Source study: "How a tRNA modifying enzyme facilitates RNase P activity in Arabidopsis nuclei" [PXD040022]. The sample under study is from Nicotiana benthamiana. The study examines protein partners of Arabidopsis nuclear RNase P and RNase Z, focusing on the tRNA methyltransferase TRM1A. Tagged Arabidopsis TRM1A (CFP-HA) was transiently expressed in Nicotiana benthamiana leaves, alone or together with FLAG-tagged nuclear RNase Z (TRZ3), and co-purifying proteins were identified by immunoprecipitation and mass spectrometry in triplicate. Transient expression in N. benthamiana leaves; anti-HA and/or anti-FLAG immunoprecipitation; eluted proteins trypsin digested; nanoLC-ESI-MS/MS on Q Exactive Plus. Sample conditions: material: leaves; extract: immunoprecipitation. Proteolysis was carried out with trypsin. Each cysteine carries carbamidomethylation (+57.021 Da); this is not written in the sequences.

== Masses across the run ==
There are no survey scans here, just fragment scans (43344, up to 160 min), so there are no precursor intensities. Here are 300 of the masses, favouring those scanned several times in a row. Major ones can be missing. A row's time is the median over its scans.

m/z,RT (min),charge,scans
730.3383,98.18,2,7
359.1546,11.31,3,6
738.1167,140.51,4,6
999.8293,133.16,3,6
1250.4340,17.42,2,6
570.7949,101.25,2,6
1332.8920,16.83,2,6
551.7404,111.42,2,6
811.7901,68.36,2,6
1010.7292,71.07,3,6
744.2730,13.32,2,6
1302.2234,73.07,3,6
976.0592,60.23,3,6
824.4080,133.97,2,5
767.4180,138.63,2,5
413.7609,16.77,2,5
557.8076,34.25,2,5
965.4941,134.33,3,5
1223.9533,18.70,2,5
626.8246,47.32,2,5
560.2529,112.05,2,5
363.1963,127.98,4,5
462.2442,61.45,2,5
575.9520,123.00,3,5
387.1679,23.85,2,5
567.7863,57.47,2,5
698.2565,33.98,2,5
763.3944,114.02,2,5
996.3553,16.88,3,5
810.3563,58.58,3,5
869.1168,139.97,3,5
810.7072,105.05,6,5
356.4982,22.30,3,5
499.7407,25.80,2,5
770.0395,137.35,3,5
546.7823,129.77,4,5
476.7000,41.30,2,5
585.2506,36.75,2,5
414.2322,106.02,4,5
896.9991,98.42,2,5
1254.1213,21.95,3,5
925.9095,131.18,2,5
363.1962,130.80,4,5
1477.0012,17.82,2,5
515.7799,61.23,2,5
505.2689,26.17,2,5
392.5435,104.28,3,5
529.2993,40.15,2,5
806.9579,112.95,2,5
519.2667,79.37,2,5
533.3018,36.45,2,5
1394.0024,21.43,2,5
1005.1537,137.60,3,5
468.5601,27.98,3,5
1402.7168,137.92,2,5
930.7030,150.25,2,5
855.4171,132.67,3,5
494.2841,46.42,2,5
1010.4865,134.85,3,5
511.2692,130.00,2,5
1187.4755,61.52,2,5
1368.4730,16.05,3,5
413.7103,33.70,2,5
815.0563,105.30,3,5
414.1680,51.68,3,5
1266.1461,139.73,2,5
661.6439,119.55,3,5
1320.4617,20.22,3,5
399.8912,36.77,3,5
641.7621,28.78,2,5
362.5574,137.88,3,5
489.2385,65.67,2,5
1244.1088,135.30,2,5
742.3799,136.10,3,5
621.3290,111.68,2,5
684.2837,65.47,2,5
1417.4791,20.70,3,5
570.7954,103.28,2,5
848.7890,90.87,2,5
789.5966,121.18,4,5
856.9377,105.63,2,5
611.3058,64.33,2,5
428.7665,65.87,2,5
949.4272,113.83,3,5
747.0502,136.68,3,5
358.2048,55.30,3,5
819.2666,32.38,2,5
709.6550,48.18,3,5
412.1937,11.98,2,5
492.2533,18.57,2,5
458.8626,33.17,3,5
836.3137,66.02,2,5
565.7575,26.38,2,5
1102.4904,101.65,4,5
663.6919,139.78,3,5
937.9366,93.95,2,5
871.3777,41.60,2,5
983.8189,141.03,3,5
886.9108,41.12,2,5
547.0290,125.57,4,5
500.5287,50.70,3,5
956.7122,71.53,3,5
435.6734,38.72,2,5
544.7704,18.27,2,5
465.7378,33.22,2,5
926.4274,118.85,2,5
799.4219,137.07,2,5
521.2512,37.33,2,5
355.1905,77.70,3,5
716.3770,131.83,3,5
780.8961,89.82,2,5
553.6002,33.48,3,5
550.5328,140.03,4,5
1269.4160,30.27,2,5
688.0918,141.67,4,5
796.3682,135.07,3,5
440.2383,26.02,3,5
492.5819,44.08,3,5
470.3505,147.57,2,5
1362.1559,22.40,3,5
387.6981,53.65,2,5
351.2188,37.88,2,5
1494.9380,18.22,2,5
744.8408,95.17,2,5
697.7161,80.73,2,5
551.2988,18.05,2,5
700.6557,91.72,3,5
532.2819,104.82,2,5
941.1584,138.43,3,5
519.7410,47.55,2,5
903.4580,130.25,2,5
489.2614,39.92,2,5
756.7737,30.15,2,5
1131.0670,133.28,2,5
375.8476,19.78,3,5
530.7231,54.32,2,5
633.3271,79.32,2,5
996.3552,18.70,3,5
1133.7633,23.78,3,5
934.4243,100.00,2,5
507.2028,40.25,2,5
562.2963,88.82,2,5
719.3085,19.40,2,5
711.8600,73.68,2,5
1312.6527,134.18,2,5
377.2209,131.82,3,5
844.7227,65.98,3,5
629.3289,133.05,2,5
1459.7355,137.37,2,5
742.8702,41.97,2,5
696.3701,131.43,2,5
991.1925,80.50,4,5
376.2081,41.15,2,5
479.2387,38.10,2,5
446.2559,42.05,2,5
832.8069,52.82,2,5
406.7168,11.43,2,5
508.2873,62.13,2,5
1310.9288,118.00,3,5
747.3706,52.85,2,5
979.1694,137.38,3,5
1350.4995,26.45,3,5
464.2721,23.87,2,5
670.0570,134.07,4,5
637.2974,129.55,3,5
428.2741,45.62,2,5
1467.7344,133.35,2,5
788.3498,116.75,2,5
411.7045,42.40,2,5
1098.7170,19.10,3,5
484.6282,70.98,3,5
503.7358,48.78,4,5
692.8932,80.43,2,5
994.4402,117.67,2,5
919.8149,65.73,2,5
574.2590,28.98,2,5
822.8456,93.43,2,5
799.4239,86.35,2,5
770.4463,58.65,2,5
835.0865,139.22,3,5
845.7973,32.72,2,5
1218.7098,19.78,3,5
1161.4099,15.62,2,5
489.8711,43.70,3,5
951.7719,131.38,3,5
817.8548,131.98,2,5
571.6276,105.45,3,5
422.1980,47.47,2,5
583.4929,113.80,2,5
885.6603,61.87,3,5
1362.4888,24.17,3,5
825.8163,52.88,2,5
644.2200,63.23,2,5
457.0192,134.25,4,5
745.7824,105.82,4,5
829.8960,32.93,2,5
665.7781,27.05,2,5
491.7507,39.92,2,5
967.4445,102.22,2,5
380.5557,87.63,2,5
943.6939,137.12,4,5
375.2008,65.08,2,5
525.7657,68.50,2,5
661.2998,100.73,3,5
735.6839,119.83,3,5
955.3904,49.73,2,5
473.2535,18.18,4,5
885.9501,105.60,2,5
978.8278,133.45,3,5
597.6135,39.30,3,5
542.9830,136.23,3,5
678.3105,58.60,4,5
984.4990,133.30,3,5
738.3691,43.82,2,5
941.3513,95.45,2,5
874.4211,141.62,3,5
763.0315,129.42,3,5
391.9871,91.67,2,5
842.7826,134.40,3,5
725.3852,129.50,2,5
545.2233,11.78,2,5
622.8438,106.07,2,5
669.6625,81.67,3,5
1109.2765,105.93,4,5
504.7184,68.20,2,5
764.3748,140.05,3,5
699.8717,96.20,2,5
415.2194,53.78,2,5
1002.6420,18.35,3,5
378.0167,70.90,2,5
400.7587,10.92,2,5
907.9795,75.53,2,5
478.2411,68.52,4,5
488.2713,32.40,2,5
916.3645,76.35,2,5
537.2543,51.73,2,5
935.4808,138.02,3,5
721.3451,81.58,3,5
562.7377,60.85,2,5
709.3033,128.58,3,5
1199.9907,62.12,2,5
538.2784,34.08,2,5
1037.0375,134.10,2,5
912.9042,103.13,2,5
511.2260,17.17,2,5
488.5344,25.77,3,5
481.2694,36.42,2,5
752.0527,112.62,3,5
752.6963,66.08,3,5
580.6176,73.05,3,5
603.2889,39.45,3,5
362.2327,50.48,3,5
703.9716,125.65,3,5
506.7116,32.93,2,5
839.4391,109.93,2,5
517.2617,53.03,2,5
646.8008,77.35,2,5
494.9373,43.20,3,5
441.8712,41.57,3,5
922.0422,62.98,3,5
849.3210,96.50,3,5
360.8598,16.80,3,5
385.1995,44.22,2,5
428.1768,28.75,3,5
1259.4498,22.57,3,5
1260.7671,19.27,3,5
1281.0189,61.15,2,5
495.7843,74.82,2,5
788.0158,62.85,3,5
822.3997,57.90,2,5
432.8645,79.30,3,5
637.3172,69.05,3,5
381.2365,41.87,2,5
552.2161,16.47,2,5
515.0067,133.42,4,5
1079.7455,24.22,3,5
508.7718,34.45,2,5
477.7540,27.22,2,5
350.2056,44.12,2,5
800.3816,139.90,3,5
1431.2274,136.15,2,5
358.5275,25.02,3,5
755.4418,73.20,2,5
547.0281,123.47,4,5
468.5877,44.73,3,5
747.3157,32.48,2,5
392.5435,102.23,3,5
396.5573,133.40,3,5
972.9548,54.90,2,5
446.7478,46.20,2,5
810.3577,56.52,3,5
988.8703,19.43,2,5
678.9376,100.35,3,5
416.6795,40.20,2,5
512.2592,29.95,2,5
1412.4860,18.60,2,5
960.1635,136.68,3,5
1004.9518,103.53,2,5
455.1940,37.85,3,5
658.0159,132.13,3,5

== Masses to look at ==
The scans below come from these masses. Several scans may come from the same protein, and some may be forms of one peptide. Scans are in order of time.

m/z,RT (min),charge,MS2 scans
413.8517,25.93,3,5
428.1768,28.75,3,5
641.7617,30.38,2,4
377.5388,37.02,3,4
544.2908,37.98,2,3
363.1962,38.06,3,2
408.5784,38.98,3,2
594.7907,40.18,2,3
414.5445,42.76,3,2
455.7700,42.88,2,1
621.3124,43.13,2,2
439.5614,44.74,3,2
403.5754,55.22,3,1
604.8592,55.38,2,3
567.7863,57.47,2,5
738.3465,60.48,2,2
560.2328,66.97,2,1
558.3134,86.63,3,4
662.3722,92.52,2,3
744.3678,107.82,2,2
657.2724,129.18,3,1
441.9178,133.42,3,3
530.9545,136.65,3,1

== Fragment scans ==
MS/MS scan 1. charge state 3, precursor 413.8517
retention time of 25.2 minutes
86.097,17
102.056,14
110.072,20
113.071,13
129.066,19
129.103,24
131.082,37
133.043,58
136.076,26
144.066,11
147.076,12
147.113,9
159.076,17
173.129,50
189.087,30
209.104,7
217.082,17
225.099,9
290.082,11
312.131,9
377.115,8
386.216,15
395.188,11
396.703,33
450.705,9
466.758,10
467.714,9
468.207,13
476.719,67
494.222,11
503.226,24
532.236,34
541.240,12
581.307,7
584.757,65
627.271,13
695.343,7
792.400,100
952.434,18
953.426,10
Best match: ASECPNKRDY - 0.99
Peak assignments: imm(E) 102.056; a2 131.082; imm(C(cam)) 133.043; imm(Y) 136.076; b2 159.076; int(SE-CO) 189.087; int(SE) 217.082; int(EC) 290.082; int(SEC) 377.115; y6++ 396.703; y7-H2O++ 467.714; y7-NH3++ 468.207; y7++ 476.719; y8-H2O++ 532.236; y8++ 541.240; y4 581.307; y9++ 584.757; y5 695.343; y6 792.400; y7 952.434

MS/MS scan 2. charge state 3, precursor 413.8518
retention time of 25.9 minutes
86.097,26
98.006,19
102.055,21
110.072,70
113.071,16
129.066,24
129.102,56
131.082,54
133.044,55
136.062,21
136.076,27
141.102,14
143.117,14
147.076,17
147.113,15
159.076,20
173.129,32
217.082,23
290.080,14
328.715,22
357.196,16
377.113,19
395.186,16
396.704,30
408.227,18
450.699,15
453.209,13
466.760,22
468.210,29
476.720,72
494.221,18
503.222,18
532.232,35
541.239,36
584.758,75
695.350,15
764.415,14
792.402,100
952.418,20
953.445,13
The same precursor as scan 1. Shared peaks include scan 1's b2, y5, y6, y6++, y7++, y8++ and y9++.
Best match: ASECPNKRDY - 0.99
Peak assignments: imm(E) 102.055; a2 131.082; imm(C(cam)) 133.044; imm(Y) 136.076; b2 159.076; int(SE) 217.082; int(EC) 290.080; int(SEC) 377.113; y6++ 396.704; y3 453.209; y7-NH3++ 468.210; y7++ 476.720; y8-H2O++ 532.232; y8++ 541.239; y9++ 584.758; y5 695.350; y6 792.402

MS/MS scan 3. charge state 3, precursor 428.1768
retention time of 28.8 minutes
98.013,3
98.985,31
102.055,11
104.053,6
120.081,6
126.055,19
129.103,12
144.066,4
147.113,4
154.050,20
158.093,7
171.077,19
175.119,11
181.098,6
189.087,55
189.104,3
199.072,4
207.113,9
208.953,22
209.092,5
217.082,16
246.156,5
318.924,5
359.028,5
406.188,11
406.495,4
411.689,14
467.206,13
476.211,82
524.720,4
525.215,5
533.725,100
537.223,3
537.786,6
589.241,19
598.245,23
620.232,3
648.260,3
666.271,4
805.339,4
Best match: SEDEREMCAR - 0.99
Peak assignments: imm(E) 102.055; imm(M) 104.053; y1-NH3 158.093; y1 175.119; a2 189.087; b2-H2O 199.072; b2 217.082; y2 246.156; y3 406.188; y6++ 411.689; y7-H2O++ 467.206; y7++ 476.211; y8-H2O++ 524.720; y8-NH3++ 525.215; y8++ 533.725; y4 537.223; y9-H2O++ 589.241; y9++ 598.245; y5-H2O 648.260; y5 666.271; y6-NH3 805.339

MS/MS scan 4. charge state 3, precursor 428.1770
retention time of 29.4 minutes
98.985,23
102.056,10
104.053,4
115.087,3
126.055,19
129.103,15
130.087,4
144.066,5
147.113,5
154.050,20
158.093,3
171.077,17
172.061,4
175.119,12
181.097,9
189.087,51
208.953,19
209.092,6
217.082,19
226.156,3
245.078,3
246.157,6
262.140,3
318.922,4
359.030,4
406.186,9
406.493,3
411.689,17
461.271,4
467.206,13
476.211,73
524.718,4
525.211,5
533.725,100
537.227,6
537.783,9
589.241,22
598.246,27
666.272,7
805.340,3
The same precursor as scan 3. Recurring here: that scan's y2, y3, y4, y5, y6++, y7++, y8++ and y9++.
Best match: SEDEREMCAR - 0.99
Peak assignments: imm(E) 102.056; imm(M) 104.053; y1-NH3 158.093; y1 175.119; a2 189.087; b2 217.082; int(ED) 245.078; y2 246.157; y3 406.186; y6++ 411.689; y7-H2O++ 467.206; y7++ 476.211; y8-H2O++ 524.718; y8-NH3++ 525.211; y8++ 533.725; y4 537.227; y9-H2O++ 589.241; y9++ 598.246; y5 666.272; y6-NH3 805.340

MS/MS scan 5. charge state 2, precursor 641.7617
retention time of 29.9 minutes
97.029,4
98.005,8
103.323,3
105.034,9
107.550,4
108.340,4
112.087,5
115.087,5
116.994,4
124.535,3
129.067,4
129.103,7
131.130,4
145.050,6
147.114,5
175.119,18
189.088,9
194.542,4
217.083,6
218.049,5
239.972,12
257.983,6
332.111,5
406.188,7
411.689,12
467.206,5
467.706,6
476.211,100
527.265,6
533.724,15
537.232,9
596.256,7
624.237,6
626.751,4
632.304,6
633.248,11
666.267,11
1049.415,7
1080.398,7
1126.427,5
The same neutral mass as scan 3, in a different charge state. Recurring here: scan 3's b2, y1, y3, y4, y5, y6++, y7++ and y8++.
Best match: SEDEREMCAR - 0.99
Peak assignments: imm(R-NH3) 112.087; y1 175.119; a2 189.088; b2 217.083; b3 332.111; y3 406.188; y6++ 411.689; y7-H2O++ 467.206; y7-H2O++ isotope 467.706; y7++ 476.211; y8++ 533.724; y4 537.232; precursor-NH3++ 633.248; y5 666.267; y8-NH3 1049.415

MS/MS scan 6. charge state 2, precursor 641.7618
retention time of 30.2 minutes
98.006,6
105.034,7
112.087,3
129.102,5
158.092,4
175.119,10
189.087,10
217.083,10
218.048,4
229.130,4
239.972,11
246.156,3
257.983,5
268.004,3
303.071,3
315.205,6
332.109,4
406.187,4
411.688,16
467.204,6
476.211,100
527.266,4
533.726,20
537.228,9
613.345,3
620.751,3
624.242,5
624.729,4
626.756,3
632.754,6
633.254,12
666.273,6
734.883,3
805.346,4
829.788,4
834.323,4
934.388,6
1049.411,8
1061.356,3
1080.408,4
The same neutral mass as scan 4, at another charge. Shared peaks include scan 4's y1, y2, y3, y4, y5, y6++, y7++ and y8++.
Best match: SEDEREMCAR - 0.99
Peak assignments: imm(R-NH3) 112.087; y1-NH3 158.092; y1 175.119; a2 189.087; b2 217.083; y2-NH3 229.130; y2 246.156; b3 332.109; y3 406.187; y6++ 411.688; y7-H2O++ 467.204; y7++ 476.211; y8++ 533.726; y4 537.228; precursor-H2O++ 632.754; precursor-NH3++ 633.254; y5 666.273; y6-NH3 805.346; y7-NH3 934.388; y8-NH3 1049.411

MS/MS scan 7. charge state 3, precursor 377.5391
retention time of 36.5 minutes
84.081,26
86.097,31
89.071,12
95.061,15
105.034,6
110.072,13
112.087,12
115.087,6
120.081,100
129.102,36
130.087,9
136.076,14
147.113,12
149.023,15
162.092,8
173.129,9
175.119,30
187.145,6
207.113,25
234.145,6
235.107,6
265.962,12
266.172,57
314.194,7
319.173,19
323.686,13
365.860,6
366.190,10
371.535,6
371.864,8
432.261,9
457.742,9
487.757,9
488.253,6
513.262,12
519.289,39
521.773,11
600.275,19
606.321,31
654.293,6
Best match: AQREDSIRR - 0.90
Peak assignments: imm(L/I) 86.097; imm(R-NH3) 112.087; y1 175.119; y4++ 266.172; y2-NH3 314.194; y5++ 323.686; precursor-H2O+++ 371.535; precursor-NH3+++ 371.864; y7-NH3++ 457.742; y8-NH3++ 521.773; b5 600.275

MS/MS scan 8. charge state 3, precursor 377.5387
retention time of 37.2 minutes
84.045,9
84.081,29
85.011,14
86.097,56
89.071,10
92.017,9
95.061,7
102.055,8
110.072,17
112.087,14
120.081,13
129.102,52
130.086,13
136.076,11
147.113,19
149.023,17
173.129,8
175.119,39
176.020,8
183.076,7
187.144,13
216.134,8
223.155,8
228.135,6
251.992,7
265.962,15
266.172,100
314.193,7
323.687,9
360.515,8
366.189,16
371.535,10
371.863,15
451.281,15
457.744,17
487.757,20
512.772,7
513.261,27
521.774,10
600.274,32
The same precursor as scan 7. Recurring here: that scan's b5, y1, y4++ and y5++.
Best match: AQREDSIRR - 0.90
Peak assignments: imm(E-H2O) 84.045; imm(L/I) 86.097; imm(E) 102.055; imm(R-NH3) 112.087; y1 175.119; b2-NH3 183.076; y4++ 266.172; y2-NH3 314.193; y5++ 323.687; precursor-H2O+++ 371.535; precursor-NH3+++ 371.863; y7-NH3++ 457.744; y8-NH3++ 521.774; b5 600.274

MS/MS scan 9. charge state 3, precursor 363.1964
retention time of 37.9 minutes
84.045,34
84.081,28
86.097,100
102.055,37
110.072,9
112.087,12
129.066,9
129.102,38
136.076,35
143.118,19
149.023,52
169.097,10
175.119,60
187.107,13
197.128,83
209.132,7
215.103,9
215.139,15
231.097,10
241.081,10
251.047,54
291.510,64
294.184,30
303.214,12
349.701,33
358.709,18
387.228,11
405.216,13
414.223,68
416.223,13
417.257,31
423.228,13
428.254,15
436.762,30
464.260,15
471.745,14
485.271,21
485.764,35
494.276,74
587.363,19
Best match: ELEEGINKR - 0.99
Peak assignments: imm(E-H2O) 84.045; imm(K-NH3) 84.081; imm(L/I) 86.097; a1 102.055; imm(R-NH3) 112.087; y1 175.119; y3++ 209.132; a2 215.139; y5++ 294.184; y2 303.214; y6-H2O++ 349.701; y6++ 358.709; y7-H2O++ 414.223; y3 417.257; y7++ 423.228; y5 587.363

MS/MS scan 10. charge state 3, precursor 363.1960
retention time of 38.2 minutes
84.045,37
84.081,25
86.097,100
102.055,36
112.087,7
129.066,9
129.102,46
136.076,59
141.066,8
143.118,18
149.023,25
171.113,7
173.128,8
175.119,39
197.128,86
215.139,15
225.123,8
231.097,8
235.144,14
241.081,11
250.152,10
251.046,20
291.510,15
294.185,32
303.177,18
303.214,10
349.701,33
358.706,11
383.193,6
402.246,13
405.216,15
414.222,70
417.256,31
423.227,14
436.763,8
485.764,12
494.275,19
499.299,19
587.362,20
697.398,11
The same precursor as scan 9 and at about the same time. Shared peaks include scan 9's y1, y2, y3, y5, y5++, y6++ and y7++.
Best match: ELEEGINKR - 0.99
Peak assignments: imm(E-H2O) 84.045; imm(K-NH3) 84.081; imm(L/I) 86.097; a1 102.055; imm(R-NH3) 112.087; int(GI-CO) 143.118; int(GI) 171.113; y1 175.119; a2 215.139; b2-H2O 225.123; y5++ 294.185; y2 303.214; y6-H2O++ 349.701; y6++ 358.706; y7-H2O++ 414.222; y3 417.256; y7++ 423.227; y5 587.362

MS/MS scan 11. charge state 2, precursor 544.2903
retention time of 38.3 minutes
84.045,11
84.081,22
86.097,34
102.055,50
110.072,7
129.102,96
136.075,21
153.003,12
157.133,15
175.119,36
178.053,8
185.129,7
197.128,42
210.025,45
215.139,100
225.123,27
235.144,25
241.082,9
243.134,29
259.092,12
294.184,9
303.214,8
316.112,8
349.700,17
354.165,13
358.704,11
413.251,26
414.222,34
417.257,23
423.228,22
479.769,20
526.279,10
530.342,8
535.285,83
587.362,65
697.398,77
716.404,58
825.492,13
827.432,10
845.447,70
Same neutral mass as scan 10, in a different charge state and at about the same time. Shared peaks include scan 10's y1, y2, y3, y5, y5++, y6++ and y7++.
Best match: ELEEGINKR - 0.99
Peak assignments: imm(E-H2O) 84.045; imm(K-NH3) 84.081; imm(L/I) 86.097; a1 102.055; y1 175.119; a2 215.139; b2-H2O 225.123; int(EE-H2O) 241.082; b2 243.134; int(EE) 259.092; y5++ 294.184; y2 303.214; int(EEG) 316.112; y6-H2O++ 349.700; b3-H2O 354.165; y6++ 358.704; int(GINK) 413.251; y7-H2O++ 414.222; y3 417.257; y7++ 423.228; y8++ 479.769; y4 530.342; precursor-H2O++ 535.285; y5 587.362; y6 716.404; y7-H2O 827.432; y7 845.447

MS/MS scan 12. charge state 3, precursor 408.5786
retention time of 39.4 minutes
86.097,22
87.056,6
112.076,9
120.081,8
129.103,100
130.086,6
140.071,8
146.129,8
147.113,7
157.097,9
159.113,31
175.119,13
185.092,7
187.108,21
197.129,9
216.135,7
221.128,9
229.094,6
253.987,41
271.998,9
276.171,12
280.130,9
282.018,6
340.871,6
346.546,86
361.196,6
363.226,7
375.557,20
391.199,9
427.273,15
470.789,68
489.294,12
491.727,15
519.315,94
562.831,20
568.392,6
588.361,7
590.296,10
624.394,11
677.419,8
Best match: VSPSKTPVRPR - 0.99
Peak assignments: a2 159.113; y1 175.119; b2 187.108; y9+++ 346.546; y6++ 363.226; y10+++ 375.557; y7++ 427.273; y8++ 470.789; y9++ 519.315; y10++ 562.831; y5 624.394

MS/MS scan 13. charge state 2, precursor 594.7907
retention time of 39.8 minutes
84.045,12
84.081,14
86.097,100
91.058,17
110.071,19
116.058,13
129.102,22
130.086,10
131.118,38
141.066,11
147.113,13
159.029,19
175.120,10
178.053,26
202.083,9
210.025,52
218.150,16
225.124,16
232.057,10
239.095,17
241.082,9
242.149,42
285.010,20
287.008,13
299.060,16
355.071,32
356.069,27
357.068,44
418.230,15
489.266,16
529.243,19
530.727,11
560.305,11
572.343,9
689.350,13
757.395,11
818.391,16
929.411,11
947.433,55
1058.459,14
Best match: LQEEEAAAEAK - 0.99
Peak assignments: imm(E-H2O) 84.045; imm(K-NH3) 84.081; imm(L/I) 86.097; y1-H2O 129.102; y1-NH3 130.086; y1 147.113; y2 218.150; b2-NH3 225.124; b2 242.149; y4 418.230; y5 489.266; y10-H2O++ 529.243; y6 560.305; y7 689.350; y8 818.391; y9 947.433; y10-NH3 1058.459

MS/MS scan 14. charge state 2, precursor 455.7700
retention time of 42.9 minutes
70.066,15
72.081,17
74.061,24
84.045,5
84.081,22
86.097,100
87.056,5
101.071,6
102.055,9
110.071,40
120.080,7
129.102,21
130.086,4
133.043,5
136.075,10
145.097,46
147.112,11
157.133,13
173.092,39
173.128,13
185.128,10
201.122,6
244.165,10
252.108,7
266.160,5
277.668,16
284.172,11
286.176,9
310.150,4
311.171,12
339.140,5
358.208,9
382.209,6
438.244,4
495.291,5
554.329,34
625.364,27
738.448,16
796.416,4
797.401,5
Best match: TAIAPVNPK - 0.99
Peak assignments: imm(P) 70.066; imm(V) 72.081; a1 74.061; imm(K-NH3) 84.081; imm(L/I) 86.097; imm(N) 87.056; y1-H2O 129.102; y1-NH3 130.086; a2 145.097; y1 147.112; int(AI-CO) 157.133; b2 173.092; int(AI) 185.128; y2 244.165; y5++ 277.668; b3 286.176; int(PVN) 311.171; y3 358.208; int(APVN) 382.209; y5 554.329; y6 625.364; y7 738.448

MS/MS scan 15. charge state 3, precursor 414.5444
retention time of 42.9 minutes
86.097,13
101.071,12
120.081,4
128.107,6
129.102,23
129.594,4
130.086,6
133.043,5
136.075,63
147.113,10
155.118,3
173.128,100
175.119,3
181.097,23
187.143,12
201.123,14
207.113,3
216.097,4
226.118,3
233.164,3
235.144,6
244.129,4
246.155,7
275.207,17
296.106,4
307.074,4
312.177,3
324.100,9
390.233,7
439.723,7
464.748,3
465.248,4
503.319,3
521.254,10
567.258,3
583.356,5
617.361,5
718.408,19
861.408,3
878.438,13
Best match: TVYCTNIDKK - 0.99
Peak assignments: imm(L/I) 86.097; y1-H2O 129.102; y2-NH3++ 129.594; y1-NH3 130.086; imm(C(cam)) 133.043; imm(Y) 136.075; y1 147.113; a2 173.128; b2 201.123; int(TN) 216.097; int(DK) 244.129; y2 275.207; int(YC-CO) 296.106; int(YC) 324.100; y3 390.233; y7++ 439.723; y4 503.319; y8++ 521.254; y5 617.361; y6 718.408; y7-NH3 861.408; y7 878.438

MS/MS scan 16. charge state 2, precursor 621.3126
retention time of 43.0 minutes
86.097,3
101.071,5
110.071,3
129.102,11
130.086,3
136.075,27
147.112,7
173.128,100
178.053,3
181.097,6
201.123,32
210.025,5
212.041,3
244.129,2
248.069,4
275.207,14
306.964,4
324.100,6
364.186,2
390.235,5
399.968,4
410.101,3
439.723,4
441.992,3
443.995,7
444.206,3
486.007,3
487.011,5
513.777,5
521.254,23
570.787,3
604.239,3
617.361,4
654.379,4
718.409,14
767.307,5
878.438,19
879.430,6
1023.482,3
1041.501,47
Same neutral mass as scan 15, in a different charge state and at about the same time. The peaks in common include that scan's y1, y2, y3, y5, y6, y7, y7++ and y8++.
Best match: TVYCTNIDKK - 0.99
Peak assignments: imm(L/I) 86.097; y1-H2O 129.102; y1-NH3 130.086; imm(Y) 136.075; y1 147.112; a2 173.128; b2 201.123; int(DK) 244.129; y2 275.207; int(YC) 324.100; b3 364.186; y3 390.235; y7++ 439.723; int(TNID) 444.206; y8++ 521.254; y9++ 570.787; y5 617.361; y6 718.409; y7 878.438; y8-H2O 1023.482; y8 1041.501

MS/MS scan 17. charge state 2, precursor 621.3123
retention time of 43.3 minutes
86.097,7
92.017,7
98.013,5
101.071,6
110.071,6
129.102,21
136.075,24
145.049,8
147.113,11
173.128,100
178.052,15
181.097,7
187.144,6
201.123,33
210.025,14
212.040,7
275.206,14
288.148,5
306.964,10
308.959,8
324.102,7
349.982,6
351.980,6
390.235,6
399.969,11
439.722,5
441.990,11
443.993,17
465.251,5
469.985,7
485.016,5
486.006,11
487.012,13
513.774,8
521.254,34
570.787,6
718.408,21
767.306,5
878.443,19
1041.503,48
Same precursor as scan 16 and at about the same time. The peaks in common include scan 16's y2, y3, y6, y7, y7++, y8, y8++ and y9++.
Best match: TVYCTNIDKK - 0.99
Peak assignments: imm(L/I) 86.097; y1-H2O 129.102; imm(Y) 136.075; y1 147.113; a2 173.128; b2 201.123; y2 275.206; int(YC) 324.102; y3 390.235; y7++ 439.722; y8++ 521.254; y9++ 570.787; y6 718.408; y7 878.443; y8 1041.503

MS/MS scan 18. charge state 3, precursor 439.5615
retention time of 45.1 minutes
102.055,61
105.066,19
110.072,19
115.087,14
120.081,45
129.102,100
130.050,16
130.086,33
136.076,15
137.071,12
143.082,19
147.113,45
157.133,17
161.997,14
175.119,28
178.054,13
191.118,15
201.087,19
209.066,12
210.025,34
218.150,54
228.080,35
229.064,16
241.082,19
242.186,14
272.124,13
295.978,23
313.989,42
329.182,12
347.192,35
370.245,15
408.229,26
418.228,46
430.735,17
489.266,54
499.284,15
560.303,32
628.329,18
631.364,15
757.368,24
Compared with scan 13, the neutral mass is about 128.10 Da heavier. The peaks in common include scan 13's y1, y2, y4, y5 and y6. Shifted by that mass: scan 13's b2 to 370.245 (b3 here).
Best match: KLQEEEAAAEAK - 0.99
Peak assignments: imm(E) 102.055; y1-H2O 129.102; y1-NH3 130.086; y1 147.113; y2 218.150; b2 242.186; int(EAA) 272.124; y3-H2O 329.182; y3 347.192; b3 370.245; y4 418.228; y5 489.266; b4 499.284; y6 560.303; b5 628.329; b6 757.368

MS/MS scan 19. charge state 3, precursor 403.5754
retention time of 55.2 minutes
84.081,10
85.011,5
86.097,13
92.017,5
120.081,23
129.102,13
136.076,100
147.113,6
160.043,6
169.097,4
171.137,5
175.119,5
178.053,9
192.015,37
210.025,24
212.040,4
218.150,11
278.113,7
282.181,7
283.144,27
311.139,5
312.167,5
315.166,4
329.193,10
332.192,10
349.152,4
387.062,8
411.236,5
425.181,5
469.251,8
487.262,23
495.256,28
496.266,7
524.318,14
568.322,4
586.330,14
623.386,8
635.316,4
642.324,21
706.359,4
Best match: NKPAIVVGTPGR - 0.99
Peak assignments: imm(K-NH3) 84.081; imm(L/I) 86.097; y1 175.119; int(PAI) 282.181; y3-NH3 312.167; y3 329.193; b4 411.236; y5-H2O 469.251; y5 487.262; b5 524.318; y6-H2O 568.322; y6 586.330; b6 623.386

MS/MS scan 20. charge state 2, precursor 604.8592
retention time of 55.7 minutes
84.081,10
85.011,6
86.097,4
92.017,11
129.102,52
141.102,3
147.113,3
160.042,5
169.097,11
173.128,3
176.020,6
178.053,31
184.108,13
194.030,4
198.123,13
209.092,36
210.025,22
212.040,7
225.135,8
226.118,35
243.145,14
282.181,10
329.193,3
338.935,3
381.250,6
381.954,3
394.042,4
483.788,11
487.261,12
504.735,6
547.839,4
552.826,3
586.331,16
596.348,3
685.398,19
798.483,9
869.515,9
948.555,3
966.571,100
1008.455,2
Same neutral mass as scan 19, in a different charge state. Recurring here: scan 19's y3, y5 and y6.
Best match: NKPAIVVGTPGR - 0.99
Peak assignments: imm(K-NH3) 84.081; imm(L/I) 86.097; int(PA-CO) 141.102; int(PA) 169.097; b2-H2O 225.135; b2-NH3 226.118; b2 243.145; int(PAI) 282.181; y3 329.193; int(PAIV) 381.250; y10++ 483.788; y5 487.261; y11++ 547.839; y6 586.331; precursor-NH3++ 596.348; y7 685.398; y8 798.483; y9 869.515; y10-H2O 948.555; y10 966.571

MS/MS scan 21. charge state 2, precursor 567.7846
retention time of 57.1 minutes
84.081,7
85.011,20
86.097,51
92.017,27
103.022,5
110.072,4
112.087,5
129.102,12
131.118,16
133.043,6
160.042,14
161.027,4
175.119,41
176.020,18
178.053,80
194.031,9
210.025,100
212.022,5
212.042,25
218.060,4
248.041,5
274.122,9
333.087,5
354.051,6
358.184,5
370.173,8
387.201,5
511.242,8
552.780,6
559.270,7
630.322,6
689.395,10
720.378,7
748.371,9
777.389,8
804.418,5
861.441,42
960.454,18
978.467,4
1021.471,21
Best match: ICGDTNSVLR - 0.99
Peak assignments: imm(L/I) 86.097; imm(R-NH3) 112.087; imm(C(cam)) 133.043; y1 175.119; b2 274.122; int(CGD) 333.087; y9++ 511.242; precursor-NH3++ 559.270; y6 689.395; y7 804.418; y8 861.441; b9 960.454; y9 1021.471

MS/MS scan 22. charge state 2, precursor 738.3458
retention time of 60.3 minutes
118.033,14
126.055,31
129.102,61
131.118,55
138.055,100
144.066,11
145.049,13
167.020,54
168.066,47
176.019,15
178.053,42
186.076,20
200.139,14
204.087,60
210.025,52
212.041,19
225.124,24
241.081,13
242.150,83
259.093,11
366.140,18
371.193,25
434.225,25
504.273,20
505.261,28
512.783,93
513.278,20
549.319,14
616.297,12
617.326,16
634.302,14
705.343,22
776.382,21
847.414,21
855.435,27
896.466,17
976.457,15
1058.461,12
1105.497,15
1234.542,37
Relative to scan 13, the neutral mass is about 287.11 Da heavier. Recurring here: scan 13's b2. Moved by the same mass: scan 13's y1 to 434.225 (y4 here), y2 to 505.261 (y5 here), y4 to 705.343 (y7 here), y5 to 776.382 (y8 here), y6 to 847.414 (y9 here).
Best match: LQEEEAAAEAKESA - 0.99
Peak assignments: b2-NH3 225.124; b2 242.150; b3 371.193; y4 434.225; y5 505.261; y6-H2O 616.297; y6 634.302; y7 705.343; y8 776.382; y9 847.414; y10 976.457; y11 1105.497; y12 1234.542

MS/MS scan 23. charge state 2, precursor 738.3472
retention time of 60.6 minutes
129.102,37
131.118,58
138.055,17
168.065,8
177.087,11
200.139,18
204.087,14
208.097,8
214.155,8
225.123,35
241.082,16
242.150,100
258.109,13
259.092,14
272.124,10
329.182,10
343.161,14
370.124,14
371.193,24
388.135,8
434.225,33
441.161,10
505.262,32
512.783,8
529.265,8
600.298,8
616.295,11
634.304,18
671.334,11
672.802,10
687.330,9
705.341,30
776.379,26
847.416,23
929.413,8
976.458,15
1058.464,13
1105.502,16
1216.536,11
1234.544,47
The same precursor as scan 22 and at about the same time. The peaks in common include that scan's y5, y6, y7, y8, y9, y10, y11 and y12.
Best match: LQEEEAAAEAKESA - 0.99
Peak assignments: y2 177.087; int(AK) 200.139; a2 214.155; b2-NH3 225.123; int(EE-H2O) 241.082; b2 242.150; int(QE) 258.109; int(EE) 259.092; int(EAA) 272.124; int(EAK) 329.182; int(EAAA) 343.161; int(EEE-H2O) 370.124; b3 371.193; int(EEE) 388.135; y4 434.225; y5 505.262; y6-H2O 616.295; y6 634.304; y13-H2O++ 672.802; y7-H2O 687.330; y7 705.341; y8 776.379; y9 847.416; y10 976.458; y11 1105.502; y12-H2O 1216.536; y12 1234.544

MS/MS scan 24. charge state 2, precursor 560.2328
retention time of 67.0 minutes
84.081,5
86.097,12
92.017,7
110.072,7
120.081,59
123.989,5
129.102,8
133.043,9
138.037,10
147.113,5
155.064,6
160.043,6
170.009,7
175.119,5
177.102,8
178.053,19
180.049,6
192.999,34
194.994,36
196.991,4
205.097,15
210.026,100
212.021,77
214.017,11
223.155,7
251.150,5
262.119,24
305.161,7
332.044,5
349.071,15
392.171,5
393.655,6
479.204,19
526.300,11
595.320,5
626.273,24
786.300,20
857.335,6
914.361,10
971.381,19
Best match: FGGACFSCGR selected as M+1 - 0.99
Peak assignments: imm(F) 120.081; imm(C(cam)) 133.043; y1 175.119; a2 177.102; b2 205.097; b3 262.119; y3 392.171; y6++ 393.655; y4 479.204; y5 626.273; y6 786.300; y7 857.335; y8 914.361; y9 971.381

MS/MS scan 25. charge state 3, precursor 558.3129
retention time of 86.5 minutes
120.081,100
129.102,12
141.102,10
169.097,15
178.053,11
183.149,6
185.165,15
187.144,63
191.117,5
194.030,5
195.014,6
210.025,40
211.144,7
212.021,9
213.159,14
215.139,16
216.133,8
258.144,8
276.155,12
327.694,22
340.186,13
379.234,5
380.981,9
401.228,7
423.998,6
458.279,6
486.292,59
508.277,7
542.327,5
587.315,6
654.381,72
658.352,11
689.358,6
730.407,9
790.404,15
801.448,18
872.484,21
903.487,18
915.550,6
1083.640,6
Best match: NGEVRVLLTNELSAR selected as M+2 - 0.60
Peak assignments: y6 689.358; y7 790.404; y8 903.487

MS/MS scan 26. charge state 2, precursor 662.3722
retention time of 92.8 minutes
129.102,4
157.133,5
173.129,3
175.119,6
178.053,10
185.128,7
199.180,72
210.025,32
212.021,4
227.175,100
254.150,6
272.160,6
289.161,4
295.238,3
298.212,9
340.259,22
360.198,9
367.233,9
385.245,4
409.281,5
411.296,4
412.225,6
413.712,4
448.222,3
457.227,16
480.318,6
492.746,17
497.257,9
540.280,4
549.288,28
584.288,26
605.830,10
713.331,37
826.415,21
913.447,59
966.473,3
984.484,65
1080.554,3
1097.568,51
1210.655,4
Best match: ILLASIESHANR - 0.99
Peak assignments: int(LA-CO) 157.133; y1 175.119; int(LA) 185.128; a2 199.180; b2 227.175; int(LAS-H2O) 254.150; int(LAS) 272.160; y2 289.161; int(LLA) 298.212; b3 340.259; y3 360.198; int(LLAS) 385.245; b4 411.296; y7++ 413.712; y8-H2O++ 448.222; y8++ 457.227; b5-H2O 480.318; y9++ 492.746; y4 497.257; y10-H2O++ 540.280; y10++ 549.288; y5 584.288; y11++ 605.830; y6 713.331; y7 826.415; y8 913.447; y9-H2O 966.473; y9 984.484; y10 1097.568; y11 1210.655

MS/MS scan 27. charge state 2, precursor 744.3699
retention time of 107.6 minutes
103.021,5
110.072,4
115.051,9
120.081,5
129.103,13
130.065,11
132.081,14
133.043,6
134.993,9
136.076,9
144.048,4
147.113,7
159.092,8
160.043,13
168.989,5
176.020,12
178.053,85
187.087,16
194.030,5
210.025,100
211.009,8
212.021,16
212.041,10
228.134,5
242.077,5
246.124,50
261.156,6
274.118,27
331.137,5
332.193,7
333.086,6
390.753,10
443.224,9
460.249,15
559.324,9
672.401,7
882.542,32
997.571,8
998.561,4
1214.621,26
Best match: SWGCDPLLVQANK - 0.99
Peak assignments: y1-H2O 129.103; imm(C(cam)) 133.043; y1 147.113; imm(W) 159.092; a2 246.124; y2 261.156; b2 274.118; b3 331.137; y3 332.193; int(GCD) 333.086; y4-NH3 443.224; y4 460.249; y5 559.324; y6 672.401; y8 882.542; y9 997.571; y11 1214.621

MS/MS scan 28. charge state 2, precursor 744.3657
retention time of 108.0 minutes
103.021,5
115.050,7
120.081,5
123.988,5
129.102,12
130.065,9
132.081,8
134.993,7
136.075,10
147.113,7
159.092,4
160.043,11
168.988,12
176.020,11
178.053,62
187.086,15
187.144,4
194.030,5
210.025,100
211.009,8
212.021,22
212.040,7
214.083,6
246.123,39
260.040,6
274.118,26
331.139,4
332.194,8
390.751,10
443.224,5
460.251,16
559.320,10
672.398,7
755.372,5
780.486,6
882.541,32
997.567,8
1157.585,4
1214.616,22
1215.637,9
The same precursor as scan 27 and at about the same time. The peaks in common include that scan's y1, y3, y4, y5, y6, y8, y9 and y11.
Best match: SWGCDPLLVQANK - 0.99
Peak assignments: y1-H2O 129.102; y1 147.113; imm(W) 159.092; a2 246.123; b2 274.118; b3 331.139; y3 332.194; y4-NH3 443.224; y4 460.251; y5 559.320; y6 672.398; y8 882.541; y9 997.567; y11 1214.616

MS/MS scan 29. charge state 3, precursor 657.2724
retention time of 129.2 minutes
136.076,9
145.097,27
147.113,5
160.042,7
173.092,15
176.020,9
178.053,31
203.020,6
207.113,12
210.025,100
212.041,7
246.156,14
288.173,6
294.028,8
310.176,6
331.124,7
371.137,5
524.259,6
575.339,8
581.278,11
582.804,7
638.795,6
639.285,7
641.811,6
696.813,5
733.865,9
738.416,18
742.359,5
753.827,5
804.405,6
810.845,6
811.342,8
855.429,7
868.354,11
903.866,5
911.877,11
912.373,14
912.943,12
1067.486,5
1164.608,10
Best match: FSDNDDDNWGNDFRPR - 0.99
Peak assignments: a2 207.113; y4++ 288.173; y8++ 524.259; y4 575.339; y9++ 581.278; y10++ 638.795; y12++ 753.827; y6 804.405; y13++ 810.845; y13++ isotope 811.342; y14++ 868.354; y15++ 911.877; y15++ isotope 912.373

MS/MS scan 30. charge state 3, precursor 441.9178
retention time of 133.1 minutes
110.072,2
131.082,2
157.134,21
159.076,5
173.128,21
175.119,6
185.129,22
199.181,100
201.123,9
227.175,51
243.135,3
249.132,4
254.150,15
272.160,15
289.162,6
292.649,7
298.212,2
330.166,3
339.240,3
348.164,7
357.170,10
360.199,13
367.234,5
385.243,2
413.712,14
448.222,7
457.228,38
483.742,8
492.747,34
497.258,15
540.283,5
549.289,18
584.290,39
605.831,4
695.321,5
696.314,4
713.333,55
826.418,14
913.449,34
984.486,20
Same neutral mass as scan 26, in a different charge state, but 40 min later. The peaks in common include scan 26's y7, y7++, y8, y8++, y9, y9++, y10++ and y11++.
Best match: ILLASIESHANR - 0.99
Peak assignments: imm(H) 110.072; int(AS-CO) 131.082; int(LA-CO) 157.134; int(AS) 159.076; int(SI-CO) 173.128; y1 175.119; int(LA) 185.129; a2 199.181; int(SI) 201.123; b2 227.175; int(IE) 243.135; y4++ 249.132; int(LAS-H2O) 254.150; int(LAS) 272.160; y2 289.162; y5++ 292.649; int(LLA) 298.212; int(SIE) 330.166; y6-H2O++ 348.164; y6++ 357.170; y3 360.199; int(LLAS) 385.243; y7++ 413.712; y8-H2O++ 448.222; y8++ 457.228; y9-H2O++ 483.742; y9++ 492.747; y4 497.258; y10-H2O++ 540.283; y10++ 549.289; y5 584.290; y11++ 605.831; y6-H2O 695.321; y6 713.333; y7 826.418; y8 913.449; y9 984.486

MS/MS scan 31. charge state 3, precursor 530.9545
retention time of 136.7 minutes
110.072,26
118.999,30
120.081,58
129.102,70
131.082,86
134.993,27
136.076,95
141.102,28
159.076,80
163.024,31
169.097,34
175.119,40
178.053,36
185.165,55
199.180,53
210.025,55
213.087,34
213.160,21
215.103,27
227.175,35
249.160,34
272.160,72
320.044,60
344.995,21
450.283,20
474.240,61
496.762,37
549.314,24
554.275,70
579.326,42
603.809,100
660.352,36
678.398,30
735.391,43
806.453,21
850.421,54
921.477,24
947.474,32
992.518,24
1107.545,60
Best match: SALLVDADQVEKFR - 0.99
Peak assignments: imm(F) 120.081; a2 131.082; b2 159.076; y1 175.119; int(LV-CO) 185.165; int(LL-CO) 199.180; int(LV) 213.160; int(VD) 215.103; int(LL) 227.175; b3 272.160; y3 450.283; y8++ 496.762; y9++ 554.275; y4 579.326; y10++ 603.809; y11++ 660.352; y5 678.398; y6 806.453; y7 921.477; y8 992.518; y9 1107.545

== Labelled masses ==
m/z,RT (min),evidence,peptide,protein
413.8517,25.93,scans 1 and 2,ASECPNKRDY,RNA helicase (A0A1S4CPU2)
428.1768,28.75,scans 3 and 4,SEDEREMCAR,Polyadenylate-binding protein-interacting protein 11-like (A0A1U7YAV5)
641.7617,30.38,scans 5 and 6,SEDEREMCAR,Polyadenylate-binding protein-interacting protein 11-like (A0A1U7YAV5)
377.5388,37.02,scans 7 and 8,AQREDSIRR,a variant or close relative of Polyadenylate-binding protein-interacting protein 11-like (A0A1U7YAV5)
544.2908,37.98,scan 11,ELEEGINKR,Large ribosomal subunit protein uL29c (A0A1U7VAR5)
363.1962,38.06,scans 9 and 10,ELEEGINKR,Large ribosomal subunit protein uL29c (A0A1U7VAR5)
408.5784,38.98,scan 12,VSPSKTPVRPR,Polyadenylate-binding protein-interacting protein 11-like (A0A1U7YAV5)
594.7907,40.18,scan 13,LQEEEAAAEAK,Large ribosomal subunit protein uL29c (A0A1U7VAR5)
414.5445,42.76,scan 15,TVYCTNIDKK,Polyadenylate-binding protein-interacting protein 11-like (A0A1U7YAV5)
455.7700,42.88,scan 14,TAIAPVNPK,a variant or close relative of Polyadenylate-binding protein-interacting protein 11-like (A0A1U7YAV5)
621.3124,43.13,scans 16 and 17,TVYCTNIDKK,Polyadenylate-binding protein-interacting protein 11-like (A0A1U7YAV5)
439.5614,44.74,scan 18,KLQEEEAAAEAK,Large ribosomal subunit protein uL29c (A0A1U7VAR5)
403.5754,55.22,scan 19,NKPAIVVGTPGR,RNA helicase (A0A1U7V0S2)
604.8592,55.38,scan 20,NKPAIVVGTPGR,RNA helicase (A0A1U7V0S2)
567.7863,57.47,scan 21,ICGDTNSVLR,Polyadenylate-binding protein-interacting protein 11-like (A0A1U7YAV5)
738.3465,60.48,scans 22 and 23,LQEEEAAAEAKESA,Large ribosomal subunit protein uL29c (A0A1U7VAR5)
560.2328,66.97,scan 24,FGGACFSCGR selected as M+1,RNA helicase (A0A1S4CPU2)
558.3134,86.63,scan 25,NGEVRVLLTNELSAR selected as M+2 (uncertain),"RNA helicase (A0A1U7V0S2), if the peptide is right"
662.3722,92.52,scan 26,ILLASIESHANR,-
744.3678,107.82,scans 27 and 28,SWGCDPLLVQANK,RNA helicase (A0A1U7V0S2)
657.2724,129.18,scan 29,FSDNDDDNWGNDFRPR,RNA helicase (A0A1S4CPU2)
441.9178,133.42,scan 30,ILLASIESHANR,-
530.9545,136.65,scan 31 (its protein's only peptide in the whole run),SALLVDADQVEKFR,50S ribosomal protein L31 (A0A1U7XFI9) (rests on one peptide)

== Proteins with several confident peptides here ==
- Scans 1, 2, 24 and 29: 3 peptides of RNA helicase (LOC107821343, A0A1S4CPU2, Nicotiana tabacum). These scans cover residues 668-683, 715-724 and 729-738 of its 738 residues.
- Scans 3, 4, 5, 6, 7, 8, 12, 14, 15, 16, 17 and 21: 6 peptides of Polyadenylate-binding protein-interacting protein 11-like (LOC104247025, A0A1U7YAV5, Nicotiana sylvestris) or of its close relatives.
- Scans 9, 10, 11, 13, 18, 22 and 23: 4 peptides of Large ribosomal subunit protein uL29c (LOC104216702, A0A1U7VAR5, Nicotiana sylvestris). These scans cover residues 122-130 and 153-167 of its 167 residues.
- Scans 19, 20, 27 and 28: 2 peptides of RNA helicase (LOC104213974, A0A1U7V0S2, Nicotiana sylvestris). These scans cover residues 239-250 and 332-344 of its 548 residues. Scan 25 may belong here too.